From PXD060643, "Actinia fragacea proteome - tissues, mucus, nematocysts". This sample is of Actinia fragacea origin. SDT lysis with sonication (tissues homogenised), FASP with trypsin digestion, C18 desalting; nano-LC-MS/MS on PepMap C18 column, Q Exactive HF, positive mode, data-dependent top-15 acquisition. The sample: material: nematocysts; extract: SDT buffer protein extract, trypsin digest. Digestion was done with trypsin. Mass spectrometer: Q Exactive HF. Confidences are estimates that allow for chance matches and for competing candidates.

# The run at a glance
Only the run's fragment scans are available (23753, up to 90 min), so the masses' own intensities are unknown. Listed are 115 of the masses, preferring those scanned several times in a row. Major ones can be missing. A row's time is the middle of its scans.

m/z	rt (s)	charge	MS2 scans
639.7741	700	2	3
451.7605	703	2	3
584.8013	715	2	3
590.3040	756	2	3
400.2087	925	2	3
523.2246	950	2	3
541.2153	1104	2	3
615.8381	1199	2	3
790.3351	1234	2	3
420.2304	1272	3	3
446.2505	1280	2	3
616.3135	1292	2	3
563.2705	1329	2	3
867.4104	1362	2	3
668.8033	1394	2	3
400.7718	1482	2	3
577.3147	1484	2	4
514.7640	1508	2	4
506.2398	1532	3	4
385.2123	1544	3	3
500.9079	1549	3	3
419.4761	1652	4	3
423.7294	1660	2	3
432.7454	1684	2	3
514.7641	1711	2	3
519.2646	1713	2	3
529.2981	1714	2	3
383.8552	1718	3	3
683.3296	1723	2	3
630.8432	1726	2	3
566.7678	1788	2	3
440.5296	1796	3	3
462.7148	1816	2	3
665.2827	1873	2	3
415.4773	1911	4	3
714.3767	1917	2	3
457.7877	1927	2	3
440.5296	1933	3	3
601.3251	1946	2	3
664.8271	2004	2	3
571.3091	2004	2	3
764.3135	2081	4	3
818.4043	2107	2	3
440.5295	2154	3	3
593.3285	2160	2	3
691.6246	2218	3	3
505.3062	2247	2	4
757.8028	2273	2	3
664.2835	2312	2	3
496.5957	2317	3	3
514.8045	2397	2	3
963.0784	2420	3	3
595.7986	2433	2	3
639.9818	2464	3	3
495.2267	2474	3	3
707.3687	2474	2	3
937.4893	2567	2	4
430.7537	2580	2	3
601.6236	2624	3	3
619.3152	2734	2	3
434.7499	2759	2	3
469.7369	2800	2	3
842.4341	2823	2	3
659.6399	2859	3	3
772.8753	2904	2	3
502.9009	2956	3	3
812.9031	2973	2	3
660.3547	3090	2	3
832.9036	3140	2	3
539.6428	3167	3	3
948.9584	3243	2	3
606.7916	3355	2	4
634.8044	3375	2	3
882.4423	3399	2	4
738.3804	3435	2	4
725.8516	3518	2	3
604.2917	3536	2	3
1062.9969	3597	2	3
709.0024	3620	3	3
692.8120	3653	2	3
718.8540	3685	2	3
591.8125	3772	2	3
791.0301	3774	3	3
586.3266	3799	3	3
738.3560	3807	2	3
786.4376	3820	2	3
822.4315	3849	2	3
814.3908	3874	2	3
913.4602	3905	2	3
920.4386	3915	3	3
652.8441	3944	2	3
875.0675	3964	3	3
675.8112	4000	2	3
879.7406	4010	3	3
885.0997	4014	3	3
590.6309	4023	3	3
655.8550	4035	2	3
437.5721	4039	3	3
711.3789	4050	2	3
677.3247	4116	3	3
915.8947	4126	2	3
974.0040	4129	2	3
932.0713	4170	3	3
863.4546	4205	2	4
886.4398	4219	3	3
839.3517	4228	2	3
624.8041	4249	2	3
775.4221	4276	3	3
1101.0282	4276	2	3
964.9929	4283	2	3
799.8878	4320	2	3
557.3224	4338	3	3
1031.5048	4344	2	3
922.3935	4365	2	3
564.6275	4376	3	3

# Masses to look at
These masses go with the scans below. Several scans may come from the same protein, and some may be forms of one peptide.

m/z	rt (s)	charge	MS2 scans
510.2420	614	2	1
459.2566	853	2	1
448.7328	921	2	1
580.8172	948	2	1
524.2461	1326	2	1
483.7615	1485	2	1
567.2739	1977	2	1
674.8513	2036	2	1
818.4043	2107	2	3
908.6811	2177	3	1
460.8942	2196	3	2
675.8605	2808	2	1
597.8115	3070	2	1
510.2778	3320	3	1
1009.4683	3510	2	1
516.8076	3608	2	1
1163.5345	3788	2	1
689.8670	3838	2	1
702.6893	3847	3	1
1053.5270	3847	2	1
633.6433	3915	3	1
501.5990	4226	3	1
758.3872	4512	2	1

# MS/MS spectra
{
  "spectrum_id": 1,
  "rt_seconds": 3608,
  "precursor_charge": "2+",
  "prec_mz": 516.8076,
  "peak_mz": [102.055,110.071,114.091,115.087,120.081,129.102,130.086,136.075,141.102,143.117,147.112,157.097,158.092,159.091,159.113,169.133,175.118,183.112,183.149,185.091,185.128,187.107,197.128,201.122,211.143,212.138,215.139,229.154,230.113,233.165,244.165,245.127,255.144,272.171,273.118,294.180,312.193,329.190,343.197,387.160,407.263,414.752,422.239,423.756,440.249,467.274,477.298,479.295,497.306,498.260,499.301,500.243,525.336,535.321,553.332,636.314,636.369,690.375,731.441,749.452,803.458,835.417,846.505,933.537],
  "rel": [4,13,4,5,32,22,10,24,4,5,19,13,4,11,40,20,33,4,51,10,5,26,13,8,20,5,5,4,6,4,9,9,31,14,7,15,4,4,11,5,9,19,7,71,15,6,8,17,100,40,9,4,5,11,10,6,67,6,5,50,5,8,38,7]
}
ID: VSPLTQLFK (confident)
Protein: Uncharacterized protein LOC116299956 (LOC116299956, A0A6P8IBA3, Actinia tenebrosa)
Peak identities: 120.081 [immonium F], 129.102 [y1-H2O], 130.086 [y1-NH3], 147.112 [y1], 157.097 [int(SP-CO)], 159.113 [a2], 183.149 [int(PL-CO)], 185.091 [int(SP)], 187.107 [b2], 197.128 [int(LT-H2O)], 211.143 [int(PL)], 215.139 [int(LT)], 230.113 [int(TQ)], 294.180 [y2], 312.193 [int(PLT)], 343.197 [int(LTQ)], 407.263 [y3], 414.752 [y7-H2O++], 423.756 [y7++], 440.249 [int(PLTQ)], 467.274 [y8++], 535.321 [y4], 553.332 [int(PLTQL)], 636.369 [y5], 731.441 [y6-H2O], 749.452 [y6], 846.505 [y7], 933.537 [y8]

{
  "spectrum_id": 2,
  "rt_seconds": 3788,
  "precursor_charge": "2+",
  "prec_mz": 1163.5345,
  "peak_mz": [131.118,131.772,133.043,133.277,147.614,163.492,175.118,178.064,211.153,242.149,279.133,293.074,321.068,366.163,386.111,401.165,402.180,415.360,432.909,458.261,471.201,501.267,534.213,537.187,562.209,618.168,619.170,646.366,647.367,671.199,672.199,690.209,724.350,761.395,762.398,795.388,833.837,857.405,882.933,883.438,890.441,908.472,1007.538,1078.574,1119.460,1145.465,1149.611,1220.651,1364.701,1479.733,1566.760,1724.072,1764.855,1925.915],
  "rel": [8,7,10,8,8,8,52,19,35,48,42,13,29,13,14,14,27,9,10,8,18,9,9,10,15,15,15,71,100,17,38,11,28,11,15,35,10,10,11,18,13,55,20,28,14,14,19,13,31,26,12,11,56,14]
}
ID: LQC[Carbamidomethyl]C[Carbamidomethyl]PTSDGSAAAVLASEDFVK (confident)
Protein: Sterol carrier protein 2 (LOC116302758, A0A6P8IMF4, Actinia tenebrosa)
Peak identities: 133.043 [immonium C(cam)], 242.149 [b2], 401.165 [int(PTSD)], 402.180 [b3], 534.213 [a4], 562.209 [b4], 724.350 [y6], 795.388 [y7], 882.933 [y18++], 883.438 [y18++ iso1], 908.472 [y8], 1007.538 [y9], 1078.574 [y10], 1149.611 [y11], 1220.651 [y12], 1364.701 [y14], 1479.733 [y15], 1566.760 [y16], 1764.855 [y18]

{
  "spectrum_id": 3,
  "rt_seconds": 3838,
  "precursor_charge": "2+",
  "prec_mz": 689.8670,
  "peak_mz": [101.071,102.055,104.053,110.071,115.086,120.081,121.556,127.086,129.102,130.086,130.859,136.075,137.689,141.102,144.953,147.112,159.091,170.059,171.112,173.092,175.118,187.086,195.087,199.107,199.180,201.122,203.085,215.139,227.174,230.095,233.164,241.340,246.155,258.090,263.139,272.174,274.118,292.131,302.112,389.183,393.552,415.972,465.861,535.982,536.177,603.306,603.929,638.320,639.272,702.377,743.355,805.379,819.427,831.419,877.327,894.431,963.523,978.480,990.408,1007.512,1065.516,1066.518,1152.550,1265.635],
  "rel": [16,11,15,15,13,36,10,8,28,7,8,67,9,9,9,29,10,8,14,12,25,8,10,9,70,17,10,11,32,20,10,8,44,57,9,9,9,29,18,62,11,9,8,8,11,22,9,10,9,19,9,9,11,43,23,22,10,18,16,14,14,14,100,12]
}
ID: LLSSFEVLEDAR (confident)
Protein: Nuclear pore complex protein Nup214-like isoform X1 (LOC116300325, A0A6P8I8Y9, Actinia tenebrosa)
Peak identities: 102.055 [immonium E], 120.081 [immonium F], 175.118 [y1], 199.180 [a2], 227.174 [b2], 246.155 [y2], 603.306 [y5], 702.377 [y6], 831.419 [y7], 978.480 [y8], 1065.516 [y9], 1066.518 [y9 iso1], 1152.550 [y10], 1265.635 [y11]

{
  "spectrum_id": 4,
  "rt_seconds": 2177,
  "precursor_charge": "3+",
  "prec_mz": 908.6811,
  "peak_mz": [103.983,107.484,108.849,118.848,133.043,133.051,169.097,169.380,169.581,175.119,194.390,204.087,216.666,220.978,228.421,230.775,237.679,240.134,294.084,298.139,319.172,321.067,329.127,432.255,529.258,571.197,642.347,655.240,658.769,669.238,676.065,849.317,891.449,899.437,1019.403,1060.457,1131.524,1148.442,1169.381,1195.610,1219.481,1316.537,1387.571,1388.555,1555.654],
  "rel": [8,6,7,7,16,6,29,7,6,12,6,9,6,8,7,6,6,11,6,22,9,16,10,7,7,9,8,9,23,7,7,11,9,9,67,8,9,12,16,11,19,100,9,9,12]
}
ID: C[Carbamidomethyl]C[Carbamidomethyl]KEDGVC[Carbamidomethyl]C[Carbamidomethyl]PAAPAEPTYC[Carbamidomethyl]C[Carbamidomethyl]YR (probable)
Protein: Uncharacterized protein LOC116305247 (LOC116305247, A0A6P8IUJ8, Actinia tenebrosa)
Peak identities: 133.043 [a1], 169.097 [int(PA)], 175.119 [y1], 240.134 [int(PAA)], 298.139 [int(PAE)], 321.067 [b2], 329.127 [int(C[Carbamidomethyl]PA)], 658.769 [y10++], 669.238 [b11++], 849.317 [b7], 1019.403 [y7], 1148.442 [y8], 1169.381 [b9], 1219.481 [y9], 1316.537 [y10], 1387.571 [y11], 1555.654 [y13]

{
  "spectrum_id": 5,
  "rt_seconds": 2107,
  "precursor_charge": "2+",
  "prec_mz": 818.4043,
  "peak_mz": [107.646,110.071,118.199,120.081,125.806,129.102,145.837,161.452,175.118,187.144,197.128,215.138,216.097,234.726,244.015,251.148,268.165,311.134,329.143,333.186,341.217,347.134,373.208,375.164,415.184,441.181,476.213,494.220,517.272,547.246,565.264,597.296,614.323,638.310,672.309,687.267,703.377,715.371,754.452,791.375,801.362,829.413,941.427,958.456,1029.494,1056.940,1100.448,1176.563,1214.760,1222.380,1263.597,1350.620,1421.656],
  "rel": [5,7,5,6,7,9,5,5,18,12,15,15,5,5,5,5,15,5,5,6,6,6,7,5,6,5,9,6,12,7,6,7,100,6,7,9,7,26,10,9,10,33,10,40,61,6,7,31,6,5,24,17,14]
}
ID: ITASSFAENTPPSSAR (confident)
Protein: Uncharacterized protein LOC116306425 isoform X1 (LOC116306425, A0A6P8IYU9, Actinia tenebrosa)
Peak identities: 120.081 [immonium F], 175.118 [y1], 187.144 [a2], 197.128 [b2-H2O], 215.138 [b2], 216.097 [int(NT)], 268.165 [b3-H2O], 333.186 [y3], 373.208 [b4], 517.272 [y5], 597.296 [y6-NH3], 614.323 [y6], 715.371 [y7], 829.413 [y8], 941.427 [y9-NH3], 958.456 [y9], 1029.494 [y10], 1176.563 [y11], 1263.597 [y12], 1350.620 [y13], 1421.656 [y14]

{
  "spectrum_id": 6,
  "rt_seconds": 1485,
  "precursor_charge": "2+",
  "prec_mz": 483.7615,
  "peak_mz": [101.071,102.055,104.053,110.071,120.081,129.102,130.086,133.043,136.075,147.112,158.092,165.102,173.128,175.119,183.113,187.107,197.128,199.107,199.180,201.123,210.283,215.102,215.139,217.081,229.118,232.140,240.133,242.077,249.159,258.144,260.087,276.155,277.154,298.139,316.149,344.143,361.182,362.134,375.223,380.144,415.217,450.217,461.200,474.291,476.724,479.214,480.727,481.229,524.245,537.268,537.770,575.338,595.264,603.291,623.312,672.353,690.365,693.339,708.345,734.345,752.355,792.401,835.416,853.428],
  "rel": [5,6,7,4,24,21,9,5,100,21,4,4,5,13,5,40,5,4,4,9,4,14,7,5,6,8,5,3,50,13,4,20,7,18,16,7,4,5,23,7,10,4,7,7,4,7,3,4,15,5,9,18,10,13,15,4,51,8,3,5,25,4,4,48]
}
ID: IYDTVVEK (confident)
Protein: aldehyde dehydrogenase (NAD(+)) (LOC116299278, A0A6P8I715, Actinia tenebrosa)
Peak identities: 102.055 [immonium E], 129.102 [y1-H2O], 130.086 [y1-NH3], 136.075 [immonium Y], 147.112 [y1], 173.128 [int(TV-CO)], 183.113 [int(TV-H2O)], 201.123 [int(TV)], 217.081 [int(DT)], 229.118 [int(VE)], 249.159 [a2], 258.144 [y2-H2O], 276.155 [y2], 277.154 [b2], 298.139 [int(DTV-H2O)], 316.149 [int(DTV)], 362.134 [int(YDT-H2O)], 375.223 [y3], 380.144 [int(YDT)], 415.217 [int(DTVV)], 474.291 [y4], 479.214 [int(YDTV)], 575.338 [y5], 672.353 [y6-H2O], 690.365 [y6], 835.416 [y7-H2O], 853.428 [y7]

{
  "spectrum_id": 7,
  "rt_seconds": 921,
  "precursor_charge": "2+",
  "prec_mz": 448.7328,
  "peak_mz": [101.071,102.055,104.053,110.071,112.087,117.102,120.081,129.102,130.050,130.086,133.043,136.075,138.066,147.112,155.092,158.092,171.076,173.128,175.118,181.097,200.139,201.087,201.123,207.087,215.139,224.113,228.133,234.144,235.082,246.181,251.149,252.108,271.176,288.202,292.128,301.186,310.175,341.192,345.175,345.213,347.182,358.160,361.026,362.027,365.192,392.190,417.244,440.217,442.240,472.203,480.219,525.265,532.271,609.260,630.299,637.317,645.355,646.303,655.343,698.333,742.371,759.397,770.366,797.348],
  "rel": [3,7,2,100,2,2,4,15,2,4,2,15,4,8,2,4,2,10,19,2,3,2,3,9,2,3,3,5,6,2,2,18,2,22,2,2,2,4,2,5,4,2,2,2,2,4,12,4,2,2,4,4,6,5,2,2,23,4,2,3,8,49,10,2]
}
ID: HNLDEIR (confident)
Protein: Calmodulin-like isoform X1 (LOC116309065, A0A6P8J5S5, Actinia tenebrosa)
Peak identities: 102.055 [immonium E], 110.071 [immonium H], 112.087 [immonium R-NH3], 158.092 [y1-NH3], 175.118 [y1], 200.139 [int(NL-CO)], 224.113 [a2], 228.133 [int(NL)], 235.082 [b2-NH3], 252.108 [b2], 271.176 [y2-NH3], 288.202 [y2], 347.182 [b3-H2O], 358.160 [int(LDE)], 365.192 [b3], 417.244 [y3], 440.217 [precursor-NH3++], 472.203 [int(NLDE)], 480.219 [b4], 532.271 [y4], 609.260 [b5], 645.355 [y5], 742.371 [y6-NH3], 759.397 [y6]

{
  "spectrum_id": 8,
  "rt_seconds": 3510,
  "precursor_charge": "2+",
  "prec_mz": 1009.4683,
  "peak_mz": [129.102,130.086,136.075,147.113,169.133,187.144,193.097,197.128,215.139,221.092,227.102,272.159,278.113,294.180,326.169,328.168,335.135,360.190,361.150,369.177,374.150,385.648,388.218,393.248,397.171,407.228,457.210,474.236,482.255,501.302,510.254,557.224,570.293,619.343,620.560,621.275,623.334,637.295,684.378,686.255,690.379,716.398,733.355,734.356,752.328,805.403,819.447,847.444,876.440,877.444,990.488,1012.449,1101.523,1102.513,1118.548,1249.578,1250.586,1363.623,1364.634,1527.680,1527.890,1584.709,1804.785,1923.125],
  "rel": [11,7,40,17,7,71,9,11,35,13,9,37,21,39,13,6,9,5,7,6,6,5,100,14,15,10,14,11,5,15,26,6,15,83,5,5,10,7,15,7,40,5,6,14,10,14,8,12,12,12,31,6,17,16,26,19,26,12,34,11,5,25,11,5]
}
ID: TIGYGYNMQNADAPEVFK (confident)
Protein: Uncharacterized protein LOC116305247 (LOC116305247, A0A6P8IUJ8, Actinia tenebrosa)
Peak identities: 129.102 [y1-H2O], 130.086 [y1-NH3], 136.075 [immonium Y], 147.113 [y1], 187.144 [a2], 193.097 [int(GY-CO)], 197.128 [b2-H2O], 215.139 [b2], 221.092 [int(GY)], 227.102 [int(PE)], 272.159 [b3], 278.113 [int(YN)], 294.180 [y2], 326.169 [int(PEV)], 335.135 [int(GYN)], 374.150 [int(NMQ)], 393.248 [y3], 474.236 [b5-H2O], 619.343 [y5], 637.295 [b6-H2O], 690.379 [y6], 752.328 [b7-NH3], 805.403 [y7], 876.440 [y8], 877.444 [y8 iso1], 990.488 [y9], 1101.523 [y10-NH3], 1118.548 [y10], 1249.578 [y11], 1250.586 [y11 iso1], 1363.623 [y12]

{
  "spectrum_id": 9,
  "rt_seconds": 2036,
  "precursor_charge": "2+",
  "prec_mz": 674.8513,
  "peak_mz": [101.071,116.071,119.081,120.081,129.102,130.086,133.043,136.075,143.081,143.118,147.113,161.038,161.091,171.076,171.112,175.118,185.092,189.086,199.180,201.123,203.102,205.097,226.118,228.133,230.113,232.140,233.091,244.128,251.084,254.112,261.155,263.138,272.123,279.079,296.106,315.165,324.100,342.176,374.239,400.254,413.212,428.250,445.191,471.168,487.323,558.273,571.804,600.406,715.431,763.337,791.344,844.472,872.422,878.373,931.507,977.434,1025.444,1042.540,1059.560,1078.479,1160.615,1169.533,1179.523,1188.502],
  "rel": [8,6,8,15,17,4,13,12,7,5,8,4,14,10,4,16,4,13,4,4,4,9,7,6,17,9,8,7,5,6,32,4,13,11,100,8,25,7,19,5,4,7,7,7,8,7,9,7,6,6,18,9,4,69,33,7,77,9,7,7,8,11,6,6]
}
ID: STTQSEDLLINK (confident)
Protein: aldehyde dehydrogenase (NAD(+)) (LOC116299278, A0A6P8I715, Actinia tenebrosa)
Peak identities: 101.071 [immonium Q], 129.102 [y1-H2O], 130.086 [y1-NH3], 147.113 [y1], 161.091 [a2], 171.076 [b2-H2O], 189.086 [b2], 244.128 [y2-NH3], 261.155 [y2], 272.123 [b3-H2O], 374.239 [y3], 445.191 [int(SEDL)], 487.323 [y4], 571.804 [y10-H2O++], 600.406 [y5], 715.431 [y6], 844.472 [y7], 931.507 [y8], 1042.540 [y9-NH3], 1059.560 [y9], 1160.615 [y10]

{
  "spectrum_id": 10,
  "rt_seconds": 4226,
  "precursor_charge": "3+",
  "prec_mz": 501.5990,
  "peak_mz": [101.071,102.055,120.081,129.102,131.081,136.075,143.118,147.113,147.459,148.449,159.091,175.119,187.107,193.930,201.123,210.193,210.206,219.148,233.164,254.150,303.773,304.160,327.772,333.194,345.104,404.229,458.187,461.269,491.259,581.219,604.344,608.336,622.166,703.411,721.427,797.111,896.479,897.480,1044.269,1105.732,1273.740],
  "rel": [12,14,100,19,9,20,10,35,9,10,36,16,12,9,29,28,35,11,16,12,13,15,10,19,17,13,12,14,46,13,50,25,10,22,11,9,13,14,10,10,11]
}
ID: LNDDISAAVISAWK (confident)
Protein: Alanine--tRNA ligase (LOC116300691, A0A6P8IFK1, Actinia tenebrosa)
Peak identities: 129.102 [y1-H2O], 147.113 [y1], 159.091 [immonium W], 333.194 [y2], 345.104 [int(NDD)], 404.229 [y3], 458.187 [b4], 491.259 [y4], 604.344 [y5], 703.411 [y6]

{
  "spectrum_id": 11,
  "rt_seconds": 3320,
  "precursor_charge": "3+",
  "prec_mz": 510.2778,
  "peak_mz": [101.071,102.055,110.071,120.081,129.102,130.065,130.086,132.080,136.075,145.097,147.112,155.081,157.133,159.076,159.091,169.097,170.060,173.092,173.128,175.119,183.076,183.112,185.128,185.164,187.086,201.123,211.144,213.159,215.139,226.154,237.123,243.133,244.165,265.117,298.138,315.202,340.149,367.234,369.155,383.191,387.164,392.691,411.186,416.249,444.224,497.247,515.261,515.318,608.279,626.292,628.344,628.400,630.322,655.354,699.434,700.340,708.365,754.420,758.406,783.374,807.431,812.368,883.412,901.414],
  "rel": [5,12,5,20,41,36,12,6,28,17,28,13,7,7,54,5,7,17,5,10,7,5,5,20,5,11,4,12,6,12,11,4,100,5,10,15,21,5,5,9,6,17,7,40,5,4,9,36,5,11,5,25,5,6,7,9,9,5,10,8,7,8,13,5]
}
ID: EAWKEWALVTAPK (confident)
Protein: aldehyde dehydrogenase (NAD(+)) (LOC116299278, A0A6P8I715, Actinia tenebrosa)
Peak identities: 102.055 [a1], 129.102 [y1-H2O], 130.086 [y1-NH3], 147.112 [y1], 157.133 [int(AL-CO)], 159.091 [immonium W], 169.097 [int(AP)], 173.092 [a2], 173.128 [int(VT-CO)], 183.076 [b2-H2O], 183.112 [int(VT-H2O)], 185.128 [int(AL)], 185.164 [int(LV-CO)], 201.123 [int(VT)], 213.159 [int(LV)], 226.154 [y2-H2O], 244.165 [y2], 315.202 [y3], 369.155 [b3-H2O], 387.164 [b3], 416.249 [y4], 444.224 [int(WKE)], 497.247 [b4-H2O], 515.261 [b4], 515.318 [y5], 626.292 [b5-H2O], 628.400 [y6], 699.434 [y7], 812.368 [b6-H2O], 883.412 [b7-H2O], 901.414 [b7]

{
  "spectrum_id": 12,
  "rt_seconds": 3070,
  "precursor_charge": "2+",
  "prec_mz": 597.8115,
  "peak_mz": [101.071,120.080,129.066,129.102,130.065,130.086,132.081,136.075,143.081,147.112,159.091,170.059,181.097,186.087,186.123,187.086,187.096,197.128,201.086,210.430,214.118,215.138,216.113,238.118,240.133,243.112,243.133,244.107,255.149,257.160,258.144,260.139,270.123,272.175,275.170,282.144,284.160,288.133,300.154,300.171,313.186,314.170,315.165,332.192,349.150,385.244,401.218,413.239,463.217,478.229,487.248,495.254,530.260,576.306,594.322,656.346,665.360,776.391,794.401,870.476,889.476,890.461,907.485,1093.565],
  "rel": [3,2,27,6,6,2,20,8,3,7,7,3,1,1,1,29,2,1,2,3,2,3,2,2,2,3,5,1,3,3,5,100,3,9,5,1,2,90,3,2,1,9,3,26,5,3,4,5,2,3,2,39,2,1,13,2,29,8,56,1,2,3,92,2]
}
ID: not identified

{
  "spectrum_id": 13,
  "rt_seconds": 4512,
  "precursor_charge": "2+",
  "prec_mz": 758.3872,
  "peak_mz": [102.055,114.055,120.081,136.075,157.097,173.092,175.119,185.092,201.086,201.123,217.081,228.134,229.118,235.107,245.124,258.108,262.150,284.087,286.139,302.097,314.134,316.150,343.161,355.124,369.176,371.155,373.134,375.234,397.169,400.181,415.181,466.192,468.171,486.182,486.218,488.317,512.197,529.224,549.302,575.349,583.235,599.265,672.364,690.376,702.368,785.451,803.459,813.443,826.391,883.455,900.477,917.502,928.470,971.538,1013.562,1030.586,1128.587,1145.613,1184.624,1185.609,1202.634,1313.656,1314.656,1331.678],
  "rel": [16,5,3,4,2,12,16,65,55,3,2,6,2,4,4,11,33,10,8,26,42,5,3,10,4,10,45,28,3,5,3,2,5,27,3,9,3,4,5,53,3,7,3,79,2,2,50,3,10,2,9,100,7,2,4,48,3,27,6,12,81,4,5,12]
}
ID: [Acetyl]-AAEGDLNIDSIISR (confident)
Protein: Serine/threonine-protein phosphatase (LOC116287582, A0A6P8HBS2, Actinia tenebrosa)
Peak identities: 102.055 [immonium E], 114.055 [b1], 157.097 [a2], 173.092 [int(AE-CO)], 175.119 [y1], 185.092 [b2], 201.086 [int(AE)], 201.123 [int(SI)], 228.134 [int(LN)], 229.118 [int(DL)], 245.124 [y2-NH3], 258.108 [int(AEG)], 262.150 [y2], 284.087 [int(EGD-H2O)], 286.139 [a3], 302.097 [int(EGD)], 314.134 [b3], 316.150 [int(IDS)], 343.161 [a4], 371.155 [b4], 373.134 [int(AEGD)], 375.234 [y3], 400.181 [int(GDLN)], 415.181 [int(EGDL)], 468.171 [b5-H2O], 486.182 [b5], 488.317 [y4], 575.349 [y5], 599.265 [b6], 672.364 [y6-H2O], 690.376 [y6], 785.451 [y7-H2O], 803.459 [y7], 826.391 [b8], 900.477 [y8-NH3], 917.502 [y8], 1013.562 [y9-NH3], 1030.586 [y9], 1128.587 [y10-NH3], 1145.613 [y10], 1184.624 [y11-H2O], 1185.609 [y11-NH3], 1202.634 [y11], 1313.656 [y12-H2O], 1314.656 [y12-NH3], 1331.678 [y12]

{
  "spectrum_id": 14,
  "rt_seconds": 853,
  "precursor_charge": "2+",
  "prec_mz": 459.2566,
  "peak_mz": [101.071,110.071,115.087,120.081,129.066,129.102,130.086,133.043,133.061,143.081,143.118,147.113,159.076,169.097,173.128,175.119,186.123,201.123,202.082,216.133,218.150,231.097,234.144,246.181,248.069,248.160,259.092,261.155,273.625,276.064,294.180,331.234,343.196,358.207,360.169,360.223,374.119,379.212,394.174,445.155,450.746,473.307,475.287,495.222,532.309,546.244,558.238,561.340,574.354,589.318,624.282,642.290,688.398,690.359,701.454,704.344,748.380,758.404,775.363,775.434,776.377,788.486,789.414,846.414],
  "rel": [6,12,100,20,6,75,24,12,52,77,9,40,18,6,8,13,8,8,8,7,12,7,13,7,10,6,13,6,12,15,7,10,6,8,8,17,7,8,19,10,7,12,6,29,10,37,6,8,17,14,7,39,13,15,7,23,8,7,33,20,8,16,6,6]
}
ID: AASNTLNVK (confident)
Protein: Alanine--tRNA ligase (LOC116300691, A0A6P8IFK1, Actinia tenebrosa)
Peak identities: 115.087 [a2], 129.102 [y1-H2O], 130.086 [y1-NH3], 143.081 [b2], 147.113 [y1], 246.181 [y2], 343.196 [y3-NH3], 360.223 [y3], 379.212 [y7-H2O++], 450.746 [precursor-NH3++], 473.307 [y4], 574.354 [y5], 688.398 [y6], 758.404 [y7-NH3], 775.434 [y7]

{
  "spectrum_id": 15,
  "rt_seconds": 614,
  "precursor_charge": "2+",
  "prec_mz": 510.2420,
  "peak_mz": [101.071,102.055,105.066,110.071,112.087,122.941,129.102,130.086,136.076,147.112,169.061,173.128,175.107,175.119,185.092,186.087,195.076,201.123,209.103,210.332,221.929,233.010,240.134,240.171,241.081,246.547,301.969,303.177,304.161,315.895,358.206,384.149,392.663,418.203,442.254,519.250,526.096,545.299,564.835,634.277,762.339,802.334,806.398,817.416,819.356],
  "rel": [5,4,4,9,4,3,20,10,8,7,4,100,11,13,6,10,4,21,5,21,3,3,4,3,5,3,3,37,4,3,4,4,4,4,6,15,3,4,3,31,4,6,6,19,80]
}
ID: SLGQDTDQR (confident)
Protein: Alanine--tRNA ligase (LOC116300691, A0A6P8IFK1, Actinia tenebrosa)
Peak identities: 101.071 [immonium Q], 112.087 [immonium R-NH3], 173.128 [a2], 175.119 [y1], 186.087 [int(GQ)], 201.123 [b2], 240.134 [b3-H2O], 303.177 [y2], 418.203 [y3], 519.250 [y4], 634.277 [y5], 762.339 [y6], 802.334 [y7-NH3], 819.356 [y7]

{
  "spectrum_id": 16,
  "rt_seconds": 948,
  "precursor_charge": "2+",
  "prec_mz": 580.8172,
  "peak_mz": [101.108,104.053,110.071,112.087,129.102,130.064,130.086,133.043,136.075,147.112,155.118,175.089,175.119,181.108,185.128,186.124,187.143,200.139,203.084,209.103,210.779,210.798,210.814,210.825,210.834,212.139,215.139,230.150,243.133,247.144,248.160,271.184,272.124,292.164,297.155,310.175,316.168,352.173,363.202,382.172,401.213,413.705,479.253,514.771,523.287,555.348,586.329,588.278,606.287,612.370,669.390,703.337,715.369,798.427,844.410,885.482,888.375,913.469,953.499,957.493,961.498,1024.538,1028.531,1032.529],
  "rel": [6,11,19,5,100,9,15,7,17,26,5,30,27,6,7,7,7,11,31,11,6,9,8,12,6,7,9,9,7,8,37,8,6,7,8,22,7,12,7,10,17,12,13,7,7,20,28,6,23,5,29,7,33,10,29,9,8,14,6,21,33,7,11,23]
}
ID: KAYEGGPPITK (confident)
Protein: Uncharacterized protein LOC116306425 isoform X1 (LOC116306425, A0A6P8IYU9, Actinia tenebrosa)
Peak identities: 101.108 [a1], 129.102 [y1-H2O], 130.086 [y1-NH3], 136.075 [immonium Y], 147.112 [y1], 200.139 [b2], 230.150 [y2-H2O], 248.160 [y2], 352.173 [b7++], 363.202 [b3], 555.348 [y5], 588.278 [b6-H2O], 606.287 [b6], 612.370 [y6], 669.390 [y7], 703.337 [b7], 798.427 [y8], 885.482 [a9], 913.469 [b9], 961.498 [y9], 1032.529 [y10]
Probably mixed in: MALEEGKPER, 2+, precursor 580.29. Ions: 175.119 [y1], 203.084 [b2], 316.168 [b3], 401.213 [y3], 586.329 [y5], 715.369 [y6], 844.410 [y7], 957.493 [y8], 1028.531 [y9]

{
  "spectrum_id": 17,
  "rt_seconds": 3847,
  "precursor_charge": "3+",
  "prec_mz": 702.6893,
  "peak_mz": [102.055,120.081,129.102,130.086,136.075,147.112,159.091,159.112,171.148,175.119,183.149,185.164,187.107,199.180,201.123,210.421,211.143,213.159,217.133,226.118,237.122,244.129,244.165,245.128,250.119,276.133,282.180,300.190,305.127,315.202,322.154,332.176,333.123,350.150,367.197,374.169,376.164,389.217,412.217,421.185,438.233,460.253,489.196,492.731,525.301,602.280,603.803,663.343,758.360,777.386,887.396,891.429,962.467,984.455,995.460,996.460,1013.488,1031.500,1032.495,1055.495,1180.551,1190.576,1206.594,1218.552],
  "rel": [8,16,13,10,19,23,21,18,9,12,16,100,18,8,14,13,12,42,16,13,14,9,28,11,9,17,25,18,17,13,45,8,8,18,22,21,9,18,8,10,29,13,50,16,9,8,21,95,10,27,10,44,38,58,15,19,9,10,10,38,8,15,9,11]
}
ID: VISVGSPFEDLANNPQAGYK (confident)
Protein: Alanine--tRNA ligase (LOC116300691, A0A6P8IFK1, Actinia tenebrosa)
Peak identities: 102.055 [immonium E], 120.081 [immonium F], 129.102 [y1-H2O], 130.086 [y1-NH3], 136.075 [immonium Y], 147.112 [y1], 159.112 [int(SV-CO)], 185.164 [a2], 187.107 [int(SV)], 201.123 [int(IS)], 213.159 [b2], 217.133 [int(PF-CO)], 226.118 [int(PQ)], 244.129 [int(SVG)], 245.128 [int(PF)], 282.180 [b3-H2O], 300.190 [b3], 332.176 [y6++], 367.197 [y3], 374.169 [int(PFE)], 438.233 [y4], 489.196 [int(PFED)], 525.301 [b6-H2O], 602.280 [int(PFEDL)], 663.343 [y6], 777.386 [y7], 891.429 [y8], 962.467 [y9], 1013.488 [b10-H2O], 1031.500 [b10], 1032.495 [b10 iso1], 1190.576 [y11]

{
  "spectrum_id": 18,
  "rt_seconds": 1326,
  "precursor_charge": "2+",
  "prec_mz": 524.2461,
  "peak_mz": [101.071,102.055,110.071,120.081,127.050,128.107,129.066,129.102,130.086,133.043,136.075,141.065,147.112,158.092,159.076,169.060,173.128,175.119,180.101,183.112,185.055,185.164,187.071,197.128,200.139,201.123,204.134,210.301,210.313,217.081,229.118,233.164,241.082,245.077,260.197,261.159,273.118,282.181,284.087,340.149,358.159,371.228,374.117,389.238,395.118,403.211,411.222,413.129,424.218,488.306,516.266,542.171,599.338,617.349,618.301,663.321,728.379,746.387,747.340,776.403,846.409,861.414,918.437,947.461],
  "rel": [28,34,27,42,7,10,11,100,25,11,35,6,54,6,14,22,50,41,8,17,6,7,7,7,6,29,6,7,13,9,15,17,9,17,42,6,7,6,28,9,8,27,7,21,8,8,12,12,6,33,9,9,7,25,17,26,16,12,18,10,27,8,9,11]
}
ID: EGDEEVELK (confident)
Protein: Alanine--tRNA ligase (LOC116300691, A0A6P8IFK1, Actinia tenebrosa)
Peak identities: 102.055 [a1], 129.102 [y1-H2O], 130.086 [y1-NH3], 147.112 [y1], 159.076 [a2], 169.060 [b2-H2O], 187.071 [b2], 260.197 [y2], 284.087 [b3-H2O], 340.149 [int(EEV-H2O)], 358.159 [int(EEV)], 371.228 [y3-H2O], 374.117 [int(DEE)], 389.238 [y3], 413.129 [b4-H2O], 488.306 [y4], 542.171 [b5-H2O], 599.338 [y5-H2O], 617.349 [y5], 728.379 [y6-H2O], 746.387 [y6], 861.414 [y7], 918.437 [y8]

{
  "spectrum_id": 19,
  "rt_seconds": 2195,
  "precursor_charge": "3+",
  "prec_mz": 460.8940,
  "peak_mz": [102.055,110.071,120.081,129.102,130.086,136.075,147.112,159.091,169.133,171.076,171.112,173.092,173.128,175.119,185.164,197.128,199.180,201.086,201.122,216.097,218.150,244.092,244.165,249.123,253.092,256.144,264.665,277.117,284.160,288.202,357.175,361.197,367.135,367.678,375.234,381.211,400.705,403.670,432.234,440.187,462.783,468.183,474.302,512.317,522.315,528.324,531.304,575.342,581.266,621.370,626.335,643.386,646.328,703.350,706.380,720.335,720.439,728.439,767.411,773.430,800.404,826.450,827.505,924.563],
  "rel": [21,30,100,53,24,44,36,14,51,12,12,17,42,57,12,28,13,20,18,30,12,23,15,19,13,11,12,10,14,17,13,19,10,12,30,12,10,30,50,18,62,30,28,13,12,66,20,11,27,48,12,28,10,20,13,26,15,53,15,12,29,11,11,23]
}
ID: TDNHIPGDVAWR (confident)
Protein: Alanine--tRNA ligase (LOC116300691, A0A6P8IFK1, Actinia tenebrosa)
Peak identities: 110.071 [immonium H], 159.091 [immonium W], 175.119 [y1], 361.197 [y2], 367.135 [int(DNH)], 400.705 [y7++], 432.234 [y3], 440.187 [a4], 468.183 [b4], 531.304 [y4], 581.266 [b5], 646.328 [y5], 703.350 [y6], 800.404 [y7]

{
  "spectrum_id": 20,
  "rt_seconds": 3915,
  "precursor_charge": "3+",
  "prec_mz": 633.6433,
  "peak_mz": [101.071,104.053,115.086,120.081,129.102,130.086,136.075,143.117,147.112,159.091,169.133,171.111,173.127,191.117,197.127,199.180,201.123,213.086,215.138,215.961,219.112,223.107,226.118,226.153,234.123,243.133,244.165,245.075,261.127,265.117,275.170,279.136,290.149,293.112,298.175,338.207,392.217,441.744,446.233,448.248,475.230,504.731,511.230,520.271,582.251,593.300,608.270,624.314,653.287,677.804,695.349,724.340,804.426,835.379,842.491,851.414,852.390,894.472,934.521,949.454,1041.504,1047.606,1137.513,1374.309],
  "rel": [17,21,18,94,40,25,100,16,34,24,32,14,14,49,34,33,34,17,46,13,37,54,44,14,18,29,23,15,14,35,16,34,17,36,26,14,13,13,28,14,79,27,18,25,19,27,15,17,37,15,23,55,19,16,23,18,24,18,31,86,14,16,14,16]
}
ID: YEFAAAPVTPQMFGNAGK (confident)
Protein: Sterol carrier protein 2 (LOC116302758, A0A6P8IMF4, Actinia tenebrosa)
Peak identities: 101.071 [immonium Q], 104.053 [immonium M], 120.081 [immonium F], 129.102 [y1-H2O], 130.086 [y1-NH3], 136.075 [immonium Y], 147.112 [y1], 169.133 [int(PV-CO)], 173.127 [int(VT-CO)], 191.117 [int(FA-CO)], 197.127 [int(PV)], 201.123 [int(VT)], 219.112 [int(FA)], 226.118 [int(PQ)], 265.117 [a2], 275.170 [y3], 290.149 [int(FAA)], 293.112 [b2], 298.175 [int(PVT)], 446.233 [y5], 475.230 [y9++], 582.251 [b5], 593.300 [y6], 653.287 [b6], 724.340 [y7], 835.379 [y8-NH3], 852.390 [y8], 949.454 [y9]

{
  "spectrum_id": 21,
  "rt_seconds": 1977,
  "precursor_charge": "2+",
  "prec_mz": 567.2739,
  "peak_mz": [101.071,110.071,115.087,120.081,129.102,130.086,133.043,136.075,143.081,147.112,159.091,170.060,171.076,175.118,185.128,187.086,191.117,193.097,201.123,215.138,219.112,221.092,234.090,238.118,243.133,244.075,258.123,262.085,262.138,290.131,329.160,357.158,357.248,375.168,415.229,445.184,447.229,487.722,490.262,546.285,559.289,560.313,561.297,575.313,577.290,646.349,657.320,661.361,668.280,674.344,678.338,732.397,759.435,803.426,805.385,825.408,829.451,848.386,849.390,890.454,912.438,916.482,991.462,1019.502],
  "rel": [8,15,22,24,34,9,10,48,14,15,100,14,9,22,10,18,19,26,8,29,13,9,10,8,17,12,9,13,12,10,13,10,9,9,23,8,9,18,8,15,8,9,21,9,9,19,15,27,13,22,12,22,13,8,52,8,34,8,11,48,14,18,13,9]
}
ID: AAWMQNAVDK (confident)
Protein: Alanine--tRNA ligase (LOC116300691, A0A6P8IFK1, Actinia tenebrosa)
Peak identities: 101.071 [immonium Q], 115.087 [a2], 129.102 [y1-H2O], 130.086 [y1-NH3], 143.081 [b2], 147.112 [y1], 159.091 [immonium W], 262.138 [y2], 329.160 [b3], 445.184 [int(MQNA)], 487.722 [y8-NH3++], 546.285 [y5], 657.320 [y6-NH3], 674.344 [y6], 805.385 [y7], 991.462 [y8]
Probably mixed in: AFSPATINTGR, 2+, precursor 567.80. Ions: 175.118 [y1], 219.112 [b2], 447.229 [y4], 560.313 [y5], 661.361 [y6], 732.397 [y7], 829.451 [y8], 916.482 [y9]

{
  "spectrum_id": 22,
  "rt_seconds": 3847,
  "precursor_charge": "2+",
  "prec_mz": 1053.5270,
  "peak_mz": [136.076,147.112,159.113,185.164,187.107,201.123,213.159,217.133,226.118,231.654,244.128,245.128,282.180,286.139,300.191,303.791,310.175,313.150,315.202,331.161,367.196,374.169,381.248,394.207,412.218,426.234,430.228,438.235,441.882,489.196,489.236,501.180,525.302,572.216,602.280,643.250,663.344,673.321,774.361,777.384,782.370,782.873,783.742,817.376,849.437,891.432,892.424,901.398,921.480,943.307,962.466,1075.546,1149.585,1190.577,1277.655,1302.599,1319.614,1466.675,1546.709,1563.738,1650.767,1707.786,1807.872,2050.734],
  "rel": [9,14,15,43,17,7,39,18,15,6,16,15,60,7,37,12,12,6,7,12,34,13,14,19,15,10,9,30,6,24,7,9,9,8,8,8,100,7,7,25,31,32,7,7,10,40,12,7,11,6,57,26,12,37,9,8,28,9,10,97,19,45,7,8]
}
Same neutral mass as scan 17, at another charge and at about the same time. Recurring here: that scan's y1, y3, y4, y6, y7, y8, y9 and y11.
ID: VISVGSPFEDLANNPQAGYK (confident)
Protein: Alanine--tRNA ligase (LOC116300691, A0A6P8IFK1, Actinia tenebrosa)
Peak identities: 136.076 [immonium Y], 147.112 [y1], 159.113 [int(SV-CO)], 185.164 [a2], 187.107 [int(SV)], 201.123 [int(IS)], 213.159 [b2], 217.133 [int(PF-CO)], 226.118 [int(PQ)], 244.128 [int(SVG)], 245.128 [int(PF)], 282.180 [b3-H2O], 300.191 [b3], 310.175 [y2], 331.161 [int(SVGS)], 367.196 [y3], 374.169 [int(PFE)], 381.248 [b4-H2O], 438.235 [y4], 489.196 [int(PFED)], 525.302 [b6-H2O], 602.280 [int(PFEDL)], 663.344 [y6], 673.321 [int(PFEDLA)], 777.384 [y7], 782.370 [y14++], 782.873 [y14++ iso1], 817.376 [y15-NH3++], 891.432 [y8], 962.466 [y9], 1075.546 [y10], 1190.577 [y11], 1302.599 [y12-NH3], 1319.614 [y12], 1466.675 [y13], 1546.709 [y14-NH3], 1563.738 [y14], 1650.767 [y15], 1707.786 [y16]

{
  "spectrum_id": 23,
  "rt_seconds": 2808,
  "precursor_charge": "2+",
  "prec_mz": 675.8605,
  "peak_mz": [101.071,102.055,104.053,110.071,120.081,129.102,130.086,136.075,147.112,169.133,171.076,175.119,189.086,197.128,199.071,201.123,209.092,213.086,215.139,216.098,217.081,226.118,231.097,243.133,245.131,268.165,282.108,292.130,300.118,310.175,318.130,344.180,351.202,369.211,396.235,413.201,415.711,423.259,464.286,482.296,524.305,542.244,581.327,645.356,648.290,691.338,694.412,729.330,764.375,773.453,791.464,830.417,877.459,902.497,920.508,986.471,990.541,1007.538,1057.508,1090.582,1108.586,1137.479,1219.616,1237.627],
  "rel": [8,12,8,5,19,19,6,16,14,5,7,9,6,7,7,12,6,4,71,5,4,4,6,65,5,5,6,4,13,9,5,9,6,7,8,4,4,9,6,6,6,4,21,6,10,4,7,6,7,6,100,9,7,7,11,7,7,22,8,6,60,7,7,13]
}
ID: IETSEPLGTLYK (confident)
Protein: Uncharacterized protein LOC116306425 isoform X1 (LOC116306425, A0A6P8IYU9, Actinia tenebrosa)
Peak identities: 102.055 [immonium E], 129.102 [y1-H2O], 130.086 [y1-NH3], 136.075 [immonium Y], 147.112 [y1], 171.076 [int(TS-H2O)], 189.086 [int(TS)], 199.071 [int(SE-H2O)], 213.086 [int(ET-H2O)], 215.139 [a2], 217.081 [int(SE)], 231.097 [int(ET)], 243.133 [b2], 268.165 [int(PLG)], 300.118 [int(ETS-H2O)], 310.175 [y2], 318.130 [int(ETS)], 344.180 [b3], 369.211 [int(PLGT)], 396.235 [y7++], 413.201 [b4-H2O], 423.259 [y3], 482.296 [int(PLGTL)], 524.305 [y4], 542.244 [b5-H2O], 581.327 [y5], 645.356 [int(PLGTLY)], 694.412 [y6], 773.453 [y7-H2O], 791.464 [y7], 902.497 [y8-H2O], 920.508 [y8], 1007.538 [y9], 1090.582 [y10-H2O], 1108.586 [y10], 1219.616 [y11-H2O], 1237.627 [y11]

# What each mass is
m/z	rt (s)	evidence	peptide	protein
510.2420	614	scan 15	SLGQDTDQR	Alanine--tRNA ligase (A0A6P8IFK1)
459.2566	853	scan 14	AASNTLNVK	Alanine--tRNA ligase (A0A6P8IFK1)
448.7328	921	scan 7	HNLDEIR	Calmodulin-like isoform X1 (A0A6P8J5S5)
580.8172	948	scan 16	KAYEGGPPITK	Uncharacterized protein LOC116306425 isoform X1 (A0A6P8IYU9)
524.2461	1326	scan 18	EGDEEVELK	Alanine--tRNA ligase (A0A6P8IFK1)
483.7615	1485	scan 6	IYDTVVEK	aldehyde dehydrogenase (NAD(+)) (A0A6P8I715)
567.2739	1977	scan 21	AAWMQNAVDK	Alanine--tRNA ligase (A0A6P8IFK1)
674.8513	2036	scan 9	STTQSEDLLINK	aldehyde dehydrogenase (NAD(+)) (A0A6P8I715)
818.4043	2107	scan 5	ITASSFAENTPPSSAR	Uncharacterized protein LOC116306425 isoform X1 (A0A6P8IYU9)
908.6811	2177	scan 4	C[Carbamidomethyl]C[Carbamidomethyl]KEDGVC[Carbamidomethyl]C[Carbamidomethyl]PAAPAEPTYC[Carbamidomethyl]C[Carbamidomethyl]YR	Uncharacterized protein LOC116305247 (A0A6P8IUJ8)
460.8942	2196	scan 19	TDNHIPGDVAWR	Alanine--tRNA ligase (A0A6P8IFK1)
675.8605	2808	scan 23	IETSEPLGTLYK	Uncharacterized protein LOC116306425 isoform X1 (A0A6P8IYU9)
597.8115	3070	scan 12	unlabelled	-
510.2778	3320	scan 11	EAWKEWALVTAPK	aldehyde dehydrogenase (NAD(+)) (A0A6P8I715)
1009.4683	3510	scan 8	TIGYGYNMQNADAPEVFK	Uncharacterized protein LOC116305247 (A0A6P8IUJ8)
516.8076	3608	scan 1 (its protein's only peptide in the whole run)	VSPLTQLFK	Uncharacterized protein LOC116299956 (A0A6P8IBA3) (rests on one peptide)
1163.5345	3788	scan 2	LQC[Carbamidomethyl]C[Carbamidomethyl]PTSDGSAAAVLASEDFVK	Sterol carrier protein 2 (A0A6P8IMF4)
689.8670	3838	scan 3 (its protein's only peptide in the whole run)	LLSSFEVLEDAR	Nuclear pore complex protein Nup214-like isoform X1 (A0A6P8I8Y9) (rests on one peptide)
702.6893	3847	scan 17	VISVGSPFEDLANNPQAGYK	Alanine--tRNA ligase (A0A6P8IFK1)
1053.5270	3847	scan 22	VISVGSPFEDLANNPQAGYK	Alanine--tRNA ligase (A0A6P8IFK1)
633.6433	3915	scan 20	YEFAAAPVTPQMFGNAGK	Sterol carrier protein 2 (A0A6P8IMF4)
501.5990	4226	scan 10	LNDDISAAVISAWK	Alanine--tRNA ligase (A0A6P8IFK1)
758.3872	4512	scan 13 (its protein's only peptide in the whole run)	[Acetyl]-AAEGDLNIDSIISR	Serine/threonine-protein phosphatase (A0A6P8HBS2) (rests on one peptide)

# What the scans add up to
- Scans 2 and 20: 2 peptides of Sterol carrier protein 2 (LOC116302758, A0A6P8IMF4, Actinia tenebrosa). These scans cover residues 142-159 and 213-234 of its 534 residues.
- Scans 4 and 8: 2 peptides of Uncharacterized protein LOC116305247 (LOC116305247, A0A6P8IUJ8, Actinia tenebrosa). These scans cover residues 48-65 and 252-273 of its 307 residues.
- Scans 5, 16 and 23: 3 peptides of Uncharacterized protein LOC116306425 isoform X1 (LOC116306425, A0A6P8IYU9, Actinia tenebrosa). These scans cover residues 208-219, 437-452 and 1114-1124 of its 1278 residues.
- Scans 6, 9 and 11: 3 peptides of aldehyde dehydrogenase (NAD(+)) (LOC116299278, A0A6P8I715, Actinia tenebrosa). These scans cover residues 28-39, 100-112 and 345-352 of its 542 residues.
- Scans 10, 14, 15, 17, 18, 19, 21 and 22: 7 peptides of Alanine--tRNA ligase (LOC116300691, A0A6P8IFK1, Actinia tenebrosa). These scans cover residues 432-443, 582-590, 646-654, 725-744, 812-820, 829-842 and 866-875 of its 996 residues.